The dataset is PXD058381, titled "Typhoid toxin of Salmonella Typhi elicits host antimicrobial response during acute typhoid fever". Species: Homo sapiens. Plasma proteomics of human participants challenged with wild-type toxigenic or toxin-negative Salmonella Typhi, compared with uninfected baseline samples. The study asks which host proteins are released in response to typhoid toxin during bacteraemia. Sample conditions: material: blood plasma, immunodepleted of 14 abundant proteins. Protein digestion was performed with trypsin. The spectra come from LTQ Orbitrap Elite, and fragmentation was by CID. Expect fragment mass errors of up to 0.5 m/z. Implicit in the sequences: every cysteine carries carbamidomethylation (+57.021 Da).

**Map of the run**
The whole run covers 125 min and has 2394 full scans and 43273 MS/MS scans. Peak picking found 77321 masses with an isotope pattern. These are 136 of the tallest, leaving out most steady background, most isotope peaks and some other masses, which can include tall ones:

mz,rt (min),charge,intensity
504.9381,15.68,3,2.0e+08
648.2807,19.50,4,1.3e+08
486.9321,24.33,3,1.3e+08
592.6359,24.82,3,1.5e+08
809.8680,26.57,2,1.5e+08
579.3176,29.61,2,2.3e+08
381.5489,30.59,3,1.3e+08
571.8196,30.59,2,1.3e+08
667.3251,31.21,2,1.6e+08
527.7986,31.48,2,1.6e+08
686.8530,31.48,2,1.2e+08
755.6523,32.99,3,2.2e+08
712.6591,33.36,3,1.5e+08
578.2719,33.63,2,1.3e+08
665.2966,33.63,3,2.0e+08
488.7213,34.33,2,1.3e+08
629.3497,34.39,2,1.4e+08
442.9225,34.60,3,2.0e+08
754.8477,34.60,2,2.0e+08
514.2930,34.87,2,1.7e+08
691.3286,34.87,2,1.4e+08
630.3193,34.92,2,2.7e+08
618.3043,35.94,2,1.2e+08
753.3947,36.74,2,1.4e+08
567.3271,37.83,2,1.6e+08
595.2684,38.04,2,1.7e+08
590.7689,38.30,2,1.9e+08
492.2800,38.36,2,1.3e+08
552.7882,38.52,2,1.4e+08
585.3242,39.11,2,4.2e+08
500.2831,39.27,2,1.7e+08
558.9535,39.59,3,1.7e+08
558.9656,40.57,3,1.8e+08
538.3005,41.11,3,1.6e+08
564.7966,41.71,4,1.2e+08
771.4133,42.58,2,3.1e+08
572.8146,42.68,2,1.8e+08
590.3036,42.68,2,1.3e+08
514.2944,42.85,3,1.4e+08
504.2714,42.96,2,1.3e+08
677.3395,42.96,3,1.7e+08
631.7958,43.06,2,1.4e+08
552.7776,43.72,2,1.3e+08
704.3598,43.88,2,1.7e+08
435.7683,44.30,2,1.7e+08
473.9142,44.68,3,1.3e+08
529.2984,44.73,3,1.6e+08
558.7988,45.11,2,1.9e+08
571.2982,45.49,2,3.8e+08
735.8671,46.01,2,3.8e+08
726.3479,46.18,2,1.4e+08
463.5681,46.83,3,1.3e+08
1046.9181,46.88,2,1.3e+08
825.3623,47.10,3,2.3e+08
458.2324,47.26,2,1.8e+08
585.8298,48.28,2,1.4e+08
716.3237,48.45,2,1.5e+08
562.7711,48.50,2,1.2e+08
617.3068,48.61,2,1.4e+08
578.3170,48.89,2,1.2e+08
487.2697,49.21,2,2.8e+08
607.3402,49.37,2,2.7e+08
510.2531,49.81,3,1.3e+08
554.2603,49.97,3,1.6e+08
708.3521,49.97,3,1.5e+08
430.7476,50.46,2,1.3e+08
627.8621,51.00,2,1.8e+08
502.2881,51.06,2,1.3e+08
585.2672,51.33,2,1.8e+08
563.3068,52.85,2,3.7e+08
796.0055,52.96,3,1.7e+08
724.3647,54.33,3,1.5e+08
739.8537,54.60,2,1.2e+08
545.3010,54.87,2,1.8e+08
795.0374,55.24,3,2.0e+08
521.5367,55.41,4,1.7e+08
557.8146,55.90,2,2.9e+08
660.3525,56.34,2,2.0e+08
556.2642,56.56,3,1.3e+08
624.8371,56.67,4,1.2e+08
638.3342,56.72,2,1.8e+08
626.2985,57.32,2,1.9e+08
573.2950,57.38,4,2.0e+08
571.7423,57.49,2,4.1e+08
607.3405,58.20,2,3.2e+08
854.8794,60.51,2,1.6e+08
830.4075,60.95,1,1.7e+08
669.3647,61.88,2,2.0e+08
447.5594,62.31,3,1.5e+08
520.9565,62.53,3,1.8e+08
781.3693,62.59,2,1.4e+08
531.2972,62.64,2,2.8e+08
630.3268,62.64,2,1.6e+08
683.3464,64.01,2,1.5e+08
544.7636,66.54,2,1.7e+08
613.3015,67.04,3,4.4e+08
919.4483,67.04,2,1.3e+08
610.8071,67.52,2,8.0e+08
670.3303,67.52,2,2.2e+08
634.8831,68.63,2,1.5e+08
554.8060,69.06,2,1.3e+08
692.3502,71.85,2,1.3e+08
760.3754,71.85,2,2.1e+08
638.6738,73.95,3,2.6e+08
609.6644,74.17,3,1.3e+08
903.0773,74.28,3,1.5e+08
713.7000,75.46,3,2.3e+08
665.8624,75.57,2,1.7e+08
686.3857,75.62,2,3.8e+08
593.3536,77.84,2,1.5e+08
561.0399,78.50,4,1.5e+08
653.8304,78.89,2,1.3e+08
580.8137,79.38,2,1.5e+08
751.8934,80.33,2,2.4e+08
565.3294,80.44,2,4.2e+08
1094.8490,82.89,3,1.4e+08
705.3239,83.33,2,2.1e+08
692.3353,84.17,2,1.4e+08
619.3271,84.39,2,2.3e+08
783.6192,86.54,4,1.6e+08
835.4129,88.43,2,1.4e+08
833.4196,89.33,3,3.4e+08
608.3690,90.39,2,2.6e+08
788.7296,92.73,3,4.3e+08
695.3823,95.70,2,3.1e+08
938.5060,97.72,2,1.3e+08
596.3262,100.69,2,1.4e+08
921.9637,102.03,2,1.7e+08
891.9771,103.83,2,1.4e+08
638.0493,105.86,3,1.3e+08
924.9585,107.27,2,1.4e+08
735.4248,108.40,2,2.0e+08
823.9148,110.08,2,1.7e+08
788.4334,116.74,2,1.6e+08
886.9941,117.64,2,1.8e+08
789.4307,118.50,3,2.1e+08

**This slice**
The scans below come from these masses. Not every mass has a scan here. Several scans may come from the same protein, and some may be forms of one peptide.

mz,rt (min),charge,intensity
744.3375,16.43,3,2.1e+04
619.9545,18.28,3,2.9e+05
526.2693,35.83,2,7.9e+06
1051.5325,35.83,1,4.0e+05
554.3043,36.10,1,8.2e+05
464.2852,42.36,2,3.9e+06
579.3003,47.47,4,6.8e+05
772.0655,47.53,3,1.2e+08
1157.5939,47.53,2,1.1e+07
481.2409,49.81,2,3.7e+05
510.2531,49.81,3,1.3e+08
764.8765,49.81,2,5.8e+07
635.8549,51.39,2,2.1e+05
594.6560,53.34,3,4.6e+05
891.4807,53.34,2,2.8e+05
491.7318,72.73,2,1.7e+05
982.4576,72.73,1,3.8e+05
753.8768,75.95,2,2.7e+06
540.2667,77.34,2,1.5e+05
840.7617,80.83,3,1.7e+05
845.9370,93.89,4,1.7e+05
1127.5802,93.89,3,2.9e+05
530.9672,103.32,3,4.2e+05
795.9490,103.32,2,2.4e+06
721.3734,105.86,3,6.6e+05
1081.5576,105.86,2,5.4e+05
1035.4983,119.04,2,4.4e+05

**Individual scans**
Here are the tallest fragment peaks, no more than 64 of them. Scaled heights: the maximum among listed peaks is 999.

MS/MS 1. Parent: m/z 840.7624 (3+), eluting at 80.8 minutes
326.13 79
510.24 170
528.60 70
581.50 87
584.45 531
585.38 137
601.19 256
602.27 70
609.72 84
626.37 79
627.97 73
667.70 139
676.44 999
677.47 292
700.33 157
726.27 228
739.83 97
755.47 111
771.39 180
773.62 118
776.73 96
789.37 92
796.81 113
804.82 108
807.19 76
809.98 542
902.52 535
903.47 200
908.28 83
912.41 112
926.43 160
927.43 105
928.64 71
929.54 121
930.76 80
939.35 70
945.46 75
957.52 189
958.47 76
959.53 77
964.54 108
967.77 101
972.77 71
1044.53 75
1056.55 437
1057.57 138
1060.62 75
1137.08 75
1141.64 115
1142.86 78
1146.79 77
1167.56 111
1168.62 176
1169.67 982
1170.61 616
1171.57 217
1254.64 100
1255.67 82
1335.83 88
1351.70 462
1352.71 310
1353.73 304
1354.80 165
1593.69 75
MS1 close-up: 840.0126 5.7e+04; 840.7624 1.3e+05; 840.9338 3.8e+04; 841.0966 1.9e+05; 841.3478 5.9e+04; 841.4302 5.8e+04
Peptide candidates:
- GSVHQ[Deamidated]NFADFTFATGKIIGHMLK (prob. 25%)
- GSVHQN[Deamidated]FADFTFATGKIIGHMLK (prob. 20%)
These differ only in where the modification sits.
Protein: Platelet-activating factor acetylhydrolase (PLA2G7, Q13093), if the peptide is right
Peak labels for the leading candidate:
y11 1168.62
b5 510.24
b7 771.39
b9 957.52
b17^2 912.41
y14-H2O^2 773.62
b9-H2O 939.35
b18-H2O^2 959.53
b20-H2O^2 1056.55
a9 929.54
y16^3 or y11^2 584.45
b9+i 958.47

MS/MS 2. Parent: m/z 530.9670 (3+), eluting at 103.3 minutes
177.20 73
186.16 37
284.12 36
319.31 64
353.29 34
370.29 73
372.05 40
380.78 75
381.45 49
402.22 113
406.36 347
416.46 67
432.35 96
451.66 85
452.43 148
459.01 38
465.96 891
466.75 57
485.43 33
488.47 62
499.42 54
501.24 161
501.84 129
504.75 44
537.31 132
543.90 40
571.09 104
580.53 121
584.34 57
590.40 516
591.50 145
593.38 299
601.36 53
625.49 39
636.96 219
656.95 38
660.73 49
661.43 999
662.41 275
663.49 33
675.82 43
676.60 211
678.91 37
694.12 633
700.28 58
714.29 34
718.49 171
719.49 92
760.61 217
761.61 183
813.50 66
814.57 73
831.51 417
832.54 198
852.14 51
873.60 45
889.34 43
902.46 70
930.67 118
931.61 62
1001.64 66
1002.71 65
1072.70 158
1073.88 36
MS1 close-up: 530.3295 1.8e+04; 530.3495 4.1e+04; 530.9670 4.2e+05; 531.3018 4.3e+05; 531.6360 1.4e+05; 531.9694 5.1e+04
Peptide candidates:
- GFGGLTGQIVAALSTAK (prob. 99%)
Protein: Proteoglycan 4 (PRG4, Q92954)
Peak labels:
y4 406.36
y7 661.43
y8 760.61
y8^2 380.78
y9 873.60
y12^2 580.53
y15^2 694.12
b5 432.35
b8 718.49
b9 831.51
b9^2 416.46
b10 930.67
b10^2 465.96
b12 1072.70
b13^2 593.38
b9-H2O 813.50
a2 177.20
b11^2 or y10^2 501.24
b7 or y6 590.40
y13^2 or b14^2 636.96
y7+i 662.41
b8+i 719.49
b9+i 832.54
b10+i 931.61
b12+i 1073.88

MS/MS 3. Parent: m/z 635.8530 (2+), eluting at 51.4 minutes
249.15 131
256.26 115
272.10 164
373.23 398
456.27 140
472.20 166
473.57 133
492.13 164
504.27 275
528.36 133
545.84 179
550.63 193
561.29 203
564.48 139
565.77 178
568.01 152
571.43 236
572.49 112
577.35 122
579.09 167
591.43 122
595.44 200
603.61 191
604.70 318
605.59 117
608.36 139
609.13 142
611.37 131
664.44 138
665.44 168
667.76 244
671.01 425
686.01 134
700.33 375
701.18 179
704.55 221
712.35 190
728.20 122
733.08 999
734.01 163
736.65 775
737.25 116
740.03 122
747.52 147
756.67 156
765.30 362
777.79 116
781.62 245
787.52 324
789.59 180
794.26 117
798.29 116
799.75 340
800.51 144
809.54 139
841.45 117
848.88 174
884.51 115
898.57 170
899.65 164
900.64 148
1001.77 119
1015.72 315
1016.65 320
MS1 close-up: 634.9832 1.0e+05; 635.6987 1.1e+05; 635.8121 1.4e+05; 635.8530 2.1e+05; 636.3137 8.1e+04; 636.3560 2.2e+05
Peptide candidates:
- [Formyl]-VKDISEVVTPR (prob. 85%)
Protein: Complement factor B (CFB, P00751)
Peak labels:
y2 272.10
y3 373.23
y4 472.20
y6 700.33
y7 787.52
y9 1015.72
b2 256.26
b8 898.57
a4 456.27
y5 or b5 571.43
y6+i 701.18

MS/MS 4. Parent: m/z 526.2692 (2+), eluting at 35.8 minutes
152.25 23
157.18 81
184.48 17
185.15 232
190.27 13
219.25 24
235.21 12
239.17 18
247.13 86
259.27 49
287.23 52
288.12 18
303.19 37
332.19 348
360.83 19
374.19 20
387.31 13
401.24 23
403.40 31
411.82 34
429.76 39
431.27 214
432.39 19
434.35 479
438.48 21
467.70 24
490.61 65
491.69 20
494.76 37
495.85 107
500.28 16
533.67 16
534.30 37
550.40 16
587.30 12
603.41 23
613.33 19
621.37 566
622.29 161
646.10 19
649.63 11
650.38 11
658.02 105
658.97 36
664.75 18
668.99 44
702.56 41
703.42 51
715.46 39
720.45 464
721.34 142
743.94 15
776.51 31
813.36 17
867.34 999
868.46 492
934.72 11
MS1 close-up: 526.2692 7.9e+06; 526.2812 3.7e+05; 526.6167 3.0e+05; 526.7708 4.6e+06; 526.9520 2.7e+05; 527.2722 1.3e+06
Peptide candidates:
- ALFVSEEEK (prob. 99%)
Protein: Complement factor B (CFB, P00751)
Peak labels:
y4 534.30
y5 621.37
y6 720.45
y7 867.34
y7^2 434.35
b2 185.15
b3 332.19
b4 431.27
b7 776.51
y5-H2O 603.41
y6-NH3 703.42
a2 157.18
b4+i 432.39
y5+i 622.29
y6+i 721.34
y7+i 868.46

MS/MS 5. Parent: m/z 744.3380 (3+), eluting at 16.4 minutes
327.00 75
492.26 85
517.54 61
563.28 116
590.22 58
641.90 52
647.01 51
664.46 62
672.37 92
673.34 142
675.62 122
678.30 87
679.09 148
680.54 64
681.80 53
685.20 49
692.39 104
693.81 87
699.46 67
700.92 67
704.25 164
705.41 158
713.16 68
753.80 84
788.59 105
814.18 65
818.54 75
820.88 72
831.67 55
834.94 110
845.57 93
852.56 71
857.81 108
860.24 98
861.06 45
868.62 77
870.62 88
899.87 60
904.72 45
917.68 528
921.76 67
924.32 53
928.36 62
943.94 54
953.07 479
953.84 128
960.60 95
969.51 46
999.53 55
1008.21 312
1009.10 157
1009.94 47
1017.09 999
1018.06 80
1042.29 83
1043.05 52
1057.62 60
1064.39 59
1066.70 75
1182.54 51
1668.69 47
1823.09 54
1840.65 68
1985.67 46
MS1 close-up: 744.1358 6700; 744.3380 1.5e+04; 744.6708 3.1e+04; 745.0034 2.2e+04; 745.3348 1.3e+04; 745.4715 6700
Peptide candidates:
- VVQAPK[Formyl]EEEEDEQEASEEK (prob. 35%)
Protein: Protein Z-dependent protease inhibitor (SERPINA10, Q9UK55), if the peptide is right
Peak labels:
y4 492.26
y5 563.28
y6 692.39
y9 1064.39
y15^2 917.68
y16^2 953.07
y17^2 1017.09
y17^3 678.30
y18^2 1066.70
b11^2 641.90
b14 1668.69
b14^2 834.94
b15^2 870.62
y16-H2O^2 943.94
y17-H2O^2 1008.21
y17-H2O^3 672.37
y18-H2O^2 1057.62
b17-H2O^2 969.51
y14-H2O^2 or y14-NH3^2 860.24

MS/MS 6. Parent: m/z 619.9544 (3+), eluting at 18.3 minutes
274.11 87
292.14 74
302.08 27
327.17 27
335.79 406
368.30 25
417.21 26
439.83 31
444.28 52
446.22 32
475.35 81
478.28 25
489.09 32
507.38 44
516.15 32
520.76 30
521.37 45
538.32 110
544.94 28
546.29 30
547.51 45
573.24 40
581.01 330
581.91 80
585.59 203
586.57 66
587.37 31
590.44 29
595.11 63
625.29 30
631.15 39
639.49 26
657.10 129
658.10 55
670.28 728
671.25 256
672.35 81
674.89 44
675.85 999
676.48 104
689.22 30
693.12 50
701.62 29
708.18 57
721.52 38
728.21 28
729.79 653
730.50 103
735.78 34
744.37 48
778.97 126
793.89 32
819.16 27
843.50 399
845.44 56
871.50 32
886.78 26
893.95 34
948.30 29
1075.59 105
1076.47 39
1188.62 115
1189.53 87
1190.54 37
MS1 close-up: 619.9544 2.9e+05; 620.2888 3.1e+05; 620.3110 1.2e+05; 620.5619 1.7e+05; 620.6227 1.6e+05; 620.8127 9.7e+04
Peptide candidates:
- ATEDEGSEQKIPEATN[Ammonia-loss]R (prob. 70%)
Protein: Antithrombin-III (SERPINC1, P01008), if the peptide is right
Peak labels:
y4 444.28
y5 573.24
y6 670.28
y6^2 335.79
y12^2 657.10
y13^2 721.52
y14^2 778.97
y15^2 843.50
y16^2 893.95
b4 417.21
b5 546.29
b10 1075.59
b10^2 538.32
b11 1188.62
b15^2 793.89
a3 274.11
y6+i 671.25
b10+i 1076.47
b11+i 1189.53

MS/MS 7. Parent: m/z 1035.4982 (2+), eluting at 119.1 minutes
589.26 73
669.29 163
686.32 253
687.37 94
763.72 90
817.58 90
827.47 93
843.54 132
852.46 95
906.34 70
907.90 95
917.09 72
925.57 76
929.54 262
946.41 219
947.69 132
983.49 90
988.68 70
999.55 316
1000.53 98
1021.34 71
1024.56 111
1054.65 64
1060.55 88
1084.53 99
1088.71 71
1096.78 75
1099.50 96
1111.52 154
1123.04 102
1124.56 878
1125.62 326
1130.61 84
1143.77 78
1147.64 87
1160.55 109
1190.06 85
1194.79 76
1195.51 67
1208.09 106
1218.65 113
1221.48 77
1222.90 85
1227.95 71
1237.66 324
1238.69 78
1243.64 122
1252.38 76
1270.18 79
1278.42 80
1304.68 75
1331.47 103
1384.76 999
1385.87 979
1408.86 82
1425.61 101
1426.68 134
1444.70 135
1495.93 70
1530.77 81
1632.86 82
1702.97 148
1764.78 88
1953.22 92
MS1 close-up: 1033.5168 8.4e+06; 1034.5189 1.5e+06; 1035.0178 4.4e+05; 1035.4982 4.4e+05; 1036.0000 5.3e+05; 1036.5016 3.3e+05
Peptide candidates:
- NDNDNIFLSPLSISTAFAM (prob. 90%)
Protein: Antithrombin-III (SERPINC1, P01008)
Peak labels:
y8 827.47
y11 1124.56
y12 1237.66
y13 1384.76
b6 686.32
b8 946.41
b10 1130.61
b11 1243.64
b14 1530.77
b16 1702.97
b6-NH3 669.29
b8-NH3 929.54
b13-NH3 1426.68
b6+i 687.37
y11+i 1125.62
y12+i 1238.69
y13+i 1385.87

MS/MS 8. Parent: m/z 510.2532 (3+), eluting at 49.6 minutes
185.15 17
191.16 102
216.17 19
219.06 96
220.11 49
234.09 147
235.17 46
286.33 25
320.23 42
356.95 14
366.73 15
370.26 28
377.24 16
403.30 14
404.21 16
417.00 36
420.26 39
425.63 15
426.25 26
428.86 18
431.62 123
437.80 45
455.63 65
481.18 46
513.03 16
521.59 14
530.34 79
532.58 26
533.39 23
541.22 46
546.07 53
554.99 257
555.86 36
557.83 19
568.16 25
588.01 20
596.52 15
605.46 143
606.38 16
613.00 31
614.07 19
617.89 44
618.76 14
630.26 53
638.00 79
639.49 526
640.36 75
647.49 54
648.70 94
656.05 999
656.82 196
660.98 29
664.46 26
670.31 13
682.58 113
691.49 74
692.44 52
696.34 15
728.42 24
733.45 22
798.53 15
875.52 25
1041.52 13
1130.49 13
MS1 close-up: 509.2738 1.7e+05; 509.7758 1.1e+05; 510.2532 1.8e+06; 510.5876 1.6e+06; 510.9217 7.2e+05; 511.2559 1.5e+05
Peptide candidates:
- FATTFYQHLADSK (prob. 99%)
Protein: Antithrombin-III (SERPINC1, P01008)
Peak labels:
y2 234.09
y4 420.26
y8^2 481.18
y9^2 554.99
y10^2 605.46
y11^2 656.05
y12^2 691.49
b2 219.06
b3 320.23
b5 568.16
b11^2 648.70
y11-H2O^3 431.62
b11-H2O^2 639.49
a2 191.16

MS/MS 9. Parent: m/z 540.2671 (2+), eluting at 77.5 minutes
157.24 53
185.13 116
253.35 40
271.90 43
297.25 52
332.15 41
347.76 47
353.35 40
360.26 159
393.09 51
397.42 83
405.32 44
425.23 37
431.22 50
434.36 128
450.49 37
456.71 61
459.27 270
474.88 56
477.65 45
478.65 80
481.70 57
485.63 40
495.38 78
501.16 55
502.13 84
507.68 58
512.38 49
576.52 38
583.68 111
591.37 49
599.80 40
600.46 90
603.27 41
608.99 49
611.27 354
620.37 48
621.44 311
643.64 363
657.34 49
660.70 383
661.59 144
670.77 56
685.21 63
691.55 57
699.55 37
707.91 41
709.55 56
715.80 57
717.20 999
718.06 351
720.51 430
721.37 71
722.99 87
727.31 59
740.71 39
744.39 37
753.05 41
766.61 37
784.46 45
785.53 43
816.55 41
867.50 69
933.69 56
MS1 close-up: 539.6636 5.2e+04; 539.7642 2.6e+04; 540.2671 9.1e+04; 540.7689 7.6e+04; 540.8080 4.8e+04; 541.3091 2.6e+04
Against scan 4, the neutral mass is about 28.00 Da heavier. Recurring here: scan 4's y5, y6, y7 and y7^2. Shifted by that mass: scan 4's b3 to 360.26, b4 to 459.27.
Peptide candidates:
- [Formyl]-ALFVSEEEK (prob. 85%)
Protein: Complement factor B (CFB, P00751)
Peak labels:
y3 405.32
y5 621.44
y6 720.51
y7 867.50
y7^2 434.36
b3 360.26
b4 459.27
b8 933.69
y5-H2O 603.27
b6-H2O 657.34
a2 185.13
y6+i 721.37

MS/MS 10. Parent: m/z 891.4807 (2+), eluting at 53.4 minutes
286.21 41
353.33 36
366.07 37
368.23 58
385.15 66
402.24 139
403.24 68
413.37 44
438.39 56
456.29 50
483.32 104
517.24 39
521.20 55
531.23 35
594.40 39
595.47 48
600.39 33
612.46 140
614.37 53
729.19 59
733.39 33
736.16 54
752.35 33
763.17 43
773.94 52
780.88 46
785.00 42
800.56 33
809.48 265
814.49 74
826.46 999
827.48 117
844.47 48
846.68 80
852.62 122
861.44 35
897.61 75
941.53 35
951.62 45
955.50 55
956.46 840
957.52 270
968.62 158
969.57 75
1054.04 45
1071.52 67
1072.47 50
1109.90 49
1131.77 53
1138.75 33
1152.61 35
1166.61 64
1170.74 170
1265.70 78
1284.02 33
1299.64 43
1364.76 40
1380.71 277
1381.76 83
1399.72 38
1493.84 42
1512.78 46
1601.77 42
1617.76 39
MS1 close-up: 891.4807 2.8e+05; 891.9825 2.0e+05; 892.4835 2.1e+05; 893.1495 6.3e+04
Peptide candidates:
- RLNVEVDAAPTVDLNR (prob. 99%)
Protein: Keratin, type I cuticular Ha1 (KRT31, Q15323) (or a close relative), a common contaminant
Peak labels:
y3 402.24
y4 517.24
y7 814.49
y9 956.46
y10 1071.52
y11 1170.74
y12 1299.64
y14 1512.78
b4 483.32
b5 612.46
b7 826.46
b8 897.61
b9 968.62
b11 1166.61
b12 1265.70
b13 1380.71
b14 1493.84
y3-NH3 385.15
y11-H2O 1152.61
b5-H2O 594.40
b5-NH3 595.47
b7-NH3 809.48
b9-NH3 951.62
b7+i 827.48
y9+i 957.52
b9+i 969.57
y10+i 1072.47

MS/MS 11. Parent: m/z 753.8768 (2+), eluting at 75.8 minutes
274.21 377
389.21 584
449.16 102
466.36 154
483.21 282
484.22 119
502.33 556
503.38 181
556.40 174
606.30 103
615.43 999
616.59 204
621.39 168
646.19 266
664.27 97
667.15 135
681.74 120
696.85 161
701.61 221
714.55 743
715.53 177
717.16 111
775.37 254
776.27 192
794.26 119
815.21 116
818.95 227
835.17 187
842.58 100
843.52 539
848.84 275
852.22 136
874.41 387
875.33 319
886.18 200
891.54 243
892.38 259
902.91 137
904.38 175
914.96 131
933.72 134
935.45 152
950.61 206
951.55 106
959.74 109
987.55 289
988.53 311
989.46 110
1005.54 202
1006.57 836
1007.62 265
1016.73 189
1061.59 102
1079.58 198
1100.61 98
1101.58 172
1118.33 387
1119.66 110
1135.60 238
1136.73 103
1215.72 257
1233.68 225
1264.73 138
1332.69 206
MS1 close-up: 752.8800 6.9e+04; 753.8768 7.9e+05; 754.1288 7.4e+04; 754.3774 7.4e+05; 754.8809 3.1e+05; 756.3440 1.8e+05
Peptide candidates:
- QNQ[Deamidated]EYQ[Deamidated]VLLDVR (prob. 50%)
- QN[Deamidated]QEYQ[Deamidated]VLLDVR (prob. 25%)
- Q[Deamidated]NQEYQ[Deamidated]VLLDVR (prob. 15%)
These differ only in where the modification sits.
Protein: Keratin, type I cuticular Ha1 (KRT31, Q15323) (or a close relative), a common contaminant
Peak labels for the leading candidate:
y2 274.21
y3 389.21
y4 502.33
y5 615.43
y6 714.55
y7 843.52
y8 1006.57
y9 1135.60
y10 1264.73
b5 664.27
b7 892.38
b8 1005.54
b10 1233.68
b11 1332.69
b4-H2O 483.21
b5-H2O 646.19
b6-H2O 775.37
b7-H2O 874.41
b8-H2O 987.55
b9-H2O 1100.61
b9-NH3 1101.58
b8-NH3 or y8-H2O 988.53
y4+i 503.38
y5+i 616.59
y6+i 715.53
y8+i 1007.62
y9+i 1136.73

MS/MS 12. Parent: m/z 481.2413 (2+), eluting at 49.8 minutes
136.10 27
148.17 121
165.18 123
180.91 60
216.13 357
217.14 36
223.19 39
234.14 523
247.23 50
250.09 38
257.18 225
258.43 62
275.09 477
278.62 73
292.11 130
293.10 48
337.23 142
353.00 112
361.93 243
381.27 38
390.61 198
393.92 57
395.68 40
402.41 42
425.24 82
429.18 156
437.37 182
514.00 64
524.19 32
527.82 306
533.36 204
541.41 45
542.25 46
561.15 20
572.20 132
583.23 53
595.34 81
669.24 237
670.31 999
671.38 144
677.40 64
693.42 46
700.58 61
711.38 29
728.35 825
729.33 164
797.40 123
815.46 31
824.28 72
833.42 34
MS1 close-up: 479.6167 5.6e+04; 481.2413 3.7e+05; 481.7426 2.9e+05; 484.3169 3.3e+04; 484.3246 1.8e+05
Peptide candidates:
- YQHLADSK (prob. 99%)
Protein: Antithrombin-III (SERPINC1, P01008)
Peak labels:
y2 234.14
y5 533.36
y6 670.31
b2 292.11
b3 429.18
b4 542.25
b6 728.35
b7 815.46
y2-H2O 216.13
b2-NH3 275.09
b4-H2O 524.19
b5-H2O 595.34
b6-NH3 711.38
b7-H2O 797.40
y6+i 671.38
b6+i 729.33

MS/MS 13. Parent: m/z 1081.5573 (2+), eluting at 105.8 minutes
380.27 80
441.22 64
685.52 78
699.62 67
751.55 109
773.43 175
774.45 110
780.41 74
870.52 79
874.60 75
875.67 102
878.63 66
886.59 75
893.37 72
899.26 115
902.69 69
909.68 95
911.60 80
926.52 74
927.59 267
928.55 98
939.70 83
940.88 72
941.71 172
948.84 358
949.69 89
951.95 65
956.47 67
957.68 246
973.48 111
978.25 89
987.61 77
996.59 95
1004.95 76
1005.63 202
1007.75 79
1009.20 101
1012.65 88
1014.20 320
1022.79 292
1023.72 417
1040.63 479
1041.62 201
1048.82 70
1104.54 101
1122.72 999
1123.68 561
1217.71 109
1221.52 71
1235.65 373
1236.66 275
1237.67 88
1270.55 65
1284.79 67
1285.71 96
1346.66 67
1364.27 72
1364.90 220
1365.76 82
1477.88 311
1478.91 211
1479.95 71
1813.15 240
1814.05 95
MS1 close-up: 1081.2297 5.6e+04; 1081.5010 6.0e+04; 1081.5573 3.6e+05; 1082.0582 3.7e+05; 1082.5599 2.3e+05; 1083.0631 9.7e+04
Peptide candidates:
- VAEGTQVLELPFKGDDITMV (prob. 90%)
Protein: Antithrombin-III (SERPINC1, P01008)
Peak labels:
y8 878.63
y10 1122.72
y11 1235.65
y12 1364.90
y13 1477.88
y18^2 996.59
b7 685.52
b9 927.59
b10 1040.63
b12 1284.79
b17 1813.15
b18^2 957.68
y9-H2O 1007.75
y10-H2O 1104.54
y11-H2O 1217.71
y12-H2O 1346.66
y18-H2O^2 987.61
b5-NH3 441.22
b9-H2O 909.68
b10-H2O 1022.79
b18-H2O^2 948.84
b19-H2O^2 1014.20
a10 1012.65
b9+i 928.55
b10+i 1041.62
y10+i 1123.68
y11+i 1236.66
y12+i 1365.76
y13+i 1478.91
b17+i 1814.05

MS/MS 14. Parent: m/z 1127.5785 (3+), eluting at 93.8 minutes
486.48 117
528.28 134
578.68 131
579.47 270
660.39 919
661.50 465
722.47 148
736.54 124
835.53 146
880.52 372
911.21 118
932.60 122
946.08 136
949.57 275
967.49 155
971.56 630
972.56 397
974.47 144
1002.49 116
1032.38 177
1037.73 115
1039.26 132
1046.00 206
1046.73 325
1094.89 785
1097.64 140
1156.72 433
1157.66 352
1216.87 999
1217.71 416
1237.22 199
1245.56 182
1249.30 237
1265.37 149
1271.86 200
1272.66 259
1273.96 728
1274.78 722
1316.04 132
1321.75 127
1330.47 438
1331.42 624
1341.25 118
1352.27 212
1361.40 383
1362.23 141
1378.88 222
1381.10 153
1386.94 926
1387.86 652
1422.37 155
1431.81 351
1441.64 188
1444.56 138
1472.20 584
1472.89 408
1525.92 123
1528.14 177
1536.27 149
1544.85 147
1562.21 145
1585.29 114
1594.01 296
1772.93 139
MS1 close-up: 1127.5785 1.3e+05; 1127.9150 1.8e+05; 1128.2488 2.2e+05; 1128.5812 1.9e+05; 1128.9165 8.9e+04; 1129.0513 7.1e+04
Peptide candidates:
- VPNQGIIINPMLSDETNICN[Deamidated]GKPVDGLTTLR (prob. 90%)
Protein: Proteoglycan 4 (PRG4, Q92954)
Peak labels:
y6 660.39
y9 971.56
y9^2 486.48
y11 1156.72
y12 1271.86
y13 1431.81
y14 1544.85
y16^2 880.52
y18^2 1002.49
y19^2 1046.00
y22^2 1216.87
y23^2 1273.96
y24^2 1330.47
y25^2 1386.94
y27^2 1472.20
y28^2 1536.27
y30^3 1094.89
b7 722.47
b8 835.53
b9 949.57
b25^2 1361.40
b9-NH3 932.60
b12-H2O 1272.66
b25-H2O^2 1352.27
y6+i 661.50
y9+i 972.56
y11+i 1157.66

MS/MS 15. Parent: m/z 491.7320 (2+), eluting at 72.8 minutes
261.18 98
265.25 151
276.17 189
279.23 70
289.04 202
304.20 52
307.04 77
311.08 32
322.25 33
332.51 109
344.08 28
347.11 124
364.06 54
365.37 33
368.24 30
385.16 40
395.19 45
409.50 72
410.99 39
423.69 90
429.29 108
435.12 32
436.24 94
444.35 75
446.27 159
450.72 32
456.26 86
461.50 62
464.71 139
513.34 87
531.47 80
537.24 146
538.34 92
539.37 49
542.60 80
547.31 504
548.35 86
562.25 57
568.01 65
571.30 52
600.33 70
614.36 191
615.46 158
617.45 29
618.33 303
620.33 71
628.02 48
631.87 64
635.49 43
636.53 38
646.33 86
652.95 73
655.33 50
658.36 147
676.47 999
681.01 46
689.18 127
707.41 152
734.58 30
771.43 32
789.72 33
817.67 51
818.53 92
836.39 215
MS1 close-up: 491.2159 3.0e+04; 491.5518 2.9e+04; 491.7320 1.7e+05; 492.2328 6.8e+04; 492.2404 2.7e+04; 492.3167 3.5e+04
Peptide candidates:
- [Formyl]-FMETVAEK (prob. 85%)
Protein: Clusterin (CLU, P10909)
Peak labels:
y2 276.17
y3 347.11
y4 446.27
y5 547.31
y6 676.47
b3 436.24
b4 537.24
b6 707.41
b7 836.39
y4-NH3 429.29
y6-H2O 658.36
b2-H2O 289.04
b5-H2O 618.33
a2 279.23
y5+i 548.35

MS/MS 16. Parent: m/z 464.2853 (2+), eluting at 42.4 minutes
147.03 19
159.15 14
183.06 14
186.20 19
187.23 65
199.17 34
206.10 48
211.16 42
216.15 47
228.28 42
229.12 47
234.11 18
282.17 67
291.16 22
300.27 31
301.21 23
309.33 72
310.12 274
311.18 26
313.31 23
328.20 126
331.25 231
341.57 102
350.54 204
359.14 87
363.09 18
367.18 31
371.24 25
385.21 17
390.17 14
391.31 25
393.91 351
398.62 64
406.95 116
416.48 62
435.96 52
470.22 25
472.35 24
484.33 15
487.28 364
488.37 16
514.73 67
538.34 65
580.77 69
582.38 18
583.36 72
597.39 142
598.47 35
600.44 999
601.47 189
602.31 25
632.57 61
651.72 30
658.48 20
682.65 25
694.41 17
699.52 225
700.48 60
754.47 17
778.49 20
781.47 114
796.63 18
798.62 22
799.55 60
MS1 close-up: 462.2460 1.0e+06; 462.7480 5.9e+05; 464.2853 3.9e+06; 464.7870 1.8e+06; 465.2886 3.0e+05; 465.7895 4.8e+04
Peptide candidates:
- [Formyl]-ISVIRPSK (prob. 90%)
Protein: Complement factor B (CFB, P00751)
Peak labels:
y3 331.25
y4 487.28
y5 600.44
y6 699.52
y6^2 350.54
y7^2 393.91
b2 229.12
b3 328.20
b5 597.39
b6 694.41
b7 781.47
y2-H2O 216.15
y4-NH3 470.22
y5-NH3 583.36
b2-H2O 211.16
b3-H2O 310.12
a3 300.27
y4+i 488.37
b5+i 598.47
y5+i 601.47
y6+i 700.48

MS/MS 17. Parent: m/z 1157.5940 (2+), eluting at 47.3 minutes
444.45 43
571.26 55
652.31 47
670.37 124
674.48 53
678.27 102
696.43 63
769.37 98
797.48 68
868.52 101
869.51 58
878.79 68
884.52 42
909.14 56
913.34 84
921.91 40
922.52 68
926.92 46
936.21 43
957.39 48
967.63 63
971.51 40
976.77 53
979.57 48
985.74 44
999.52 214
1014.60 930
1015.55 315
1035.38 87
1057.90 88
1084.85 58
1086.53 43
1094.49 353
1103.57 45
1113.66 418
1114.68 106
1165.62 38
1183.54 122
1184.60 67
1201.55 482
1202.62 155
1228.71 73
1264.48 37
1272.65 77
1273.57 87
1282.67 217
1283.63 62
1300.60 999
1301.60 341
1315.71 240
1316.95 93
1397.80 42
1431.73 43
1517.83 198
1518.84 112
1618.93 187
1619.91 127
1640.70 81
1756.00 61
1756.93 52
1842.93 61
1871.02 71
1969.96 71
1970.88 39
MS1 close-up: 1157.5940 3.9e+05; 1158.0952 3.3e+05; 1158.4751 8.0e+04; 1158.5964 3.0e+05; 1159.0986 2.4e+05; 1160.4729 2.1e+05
Peptide candidates:
- VTTVASHTSDSDVPSGVTEVVVK (prob. 99%)
Protein: Clusterin (CLU, P10909)
Peak labels:
y4 444.45
y6 674.48
y10 1014.60
y11 1113.66
y12 1228.71
y13 1315.71
y15 1517.83
y16 1618.93
y17 1756.00
y18^2 921.91
y21^2 1057.90
b7 696.43
b8 797.48
b9 884.52
b10 999.52
b11 1086.53
b12 1201.55
b13 1300.60
b14 1397.80
b17 1640.70
b19 1871.02
b20 1969.96
b7-H2O 678.27
b12-H2O 1183.54
b13-H2O 1282.67
a8 769.37
a10 971.51
a13 1272.65
y10+i 1015.55
y11+i 1114.68
b12-H2O+i 1184.60
b12+i 1202.62
b13+i 1301.60
y15+i 1518.84
y16+i 1619.91
y17+i 1756.93
b20+i 1970.88

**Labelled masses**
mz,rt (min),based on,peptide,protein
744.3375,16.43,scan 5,VVQAPK[Formyl]EEEEDEQEASEEK (only a guess),"SERPINA10, if the peptide is right"
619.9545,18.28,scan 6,ATEDEGSEQKIPEATN[Ammonia-loss]R (uncertain),"SERPINC1, if the peptide is right"
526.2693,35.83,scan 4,ALFVSEEEK,CFB
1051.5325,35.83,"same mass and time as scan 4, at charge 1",ALFVSEEEK,CFB
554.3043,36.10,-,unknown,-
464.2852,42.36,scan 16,[Formyl]-ISVIRPSK,CFB
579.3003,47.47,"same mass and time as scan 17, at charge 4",VTTVASHTSDSDVPSGVTEVVVK,CLU
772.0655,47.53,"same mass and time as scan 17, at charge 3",VTTVASHTSDSDVPSGVTEVVVK,CLU
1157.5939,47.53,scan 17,VTTVASHTSDSDVPSGVTEVVVK,CLU
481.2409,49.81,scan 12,YQHLADSK,SERPINC1
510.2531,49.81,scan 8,FATTFYQHLADSK,SERPINC1
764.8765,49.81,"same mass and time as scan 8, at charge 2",FATTFYQHLADSK,SERPINC1
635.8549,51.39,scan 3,[Formyl]-VKDISEVVTPR,CFB
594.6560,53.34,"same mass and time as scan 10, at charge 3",RLNVEVDAAPTVDLNR,"KRT31 (or a close relative), a contaminant"
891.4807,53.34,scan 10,RLNVEVDAAPTVDLNR,"KRT31 (or a close relative), a contaminant"
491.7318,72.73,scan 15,[Formyl]-FMETVAEK,CLU
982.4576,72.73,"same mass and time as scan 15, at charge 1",[Formyl]-FMETVAEK,CLU
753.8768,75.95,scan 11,QNQ[Deamidated]EYQ[Deamidated]VLLDVR (site uncertain),"KRT31 (or a close relative), a contaminant"
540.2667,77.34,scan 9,[Formyl]-ALFVSEEEK,CFB
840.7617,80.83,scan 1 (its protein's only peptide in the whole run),GSVHQ[Deamidated]NFADFTFATGKIIGHMLK (only a guess),"PLA2G7, if the peptide is right (rests on one peptide)"
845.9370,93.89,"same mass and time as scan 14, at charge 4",VPNQGIIINPMLSDETNICN[Deamidated]GKPVDGLTTLR,PRG4
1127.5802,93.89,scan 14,VPNQGIIINPMLSDETNICN[Deamidated]GKPVDGLTTLR,PRG4
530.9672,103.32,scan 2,GFGGLTGQIVAALSTAK,PRG4
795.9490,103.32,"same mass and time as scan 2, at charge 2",GFGGLTGQIVAALSTAK,PRG4
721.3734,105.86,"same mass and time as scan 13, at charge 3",VAEGTQVLELPFKGDDITMV,SERPINC1
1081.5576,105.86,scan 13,VAEGTQVLELPFKGDDITMV,SERPINC1
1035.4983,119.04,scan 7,NDNDNIFLSPLSISTAFAM,SERPINC1

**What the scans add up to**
- Scans 2 and 14: 2 peptides of Proteoglycan 4 (PRG4, Q92954). These scans cover residues 1128-1158 and 1235-1251 of its 1404 residues.
- Scans 3, 4, 9 and 16: 3 peptides of Complement factor B (CFB, P00751). These scans cover residues 499-506, 630-638 and 669-679 of its 764 residues.
- Scans 7, 8, 12 and 13: 4 peptides of Antithrombin-III (SERPINC1, P01008). These scans cover residues 90-121 and 295-314 of its 464 residues. Scan 6 may belong here too.
- Scans 10 and 11: 2 peptides of Keratin, type I cuticular Ha1 (KRT31, Q15323), a common contaminant. These scans cover residues 208-223 and 335-346 of its 416 residues. 1 of the peptides could also come from a close relative.
- Scans 15 and 17: 2 peptides of Clusterin (CLU, P10909). These scans cover residues 386-408 and 430-437 of its 449 residues.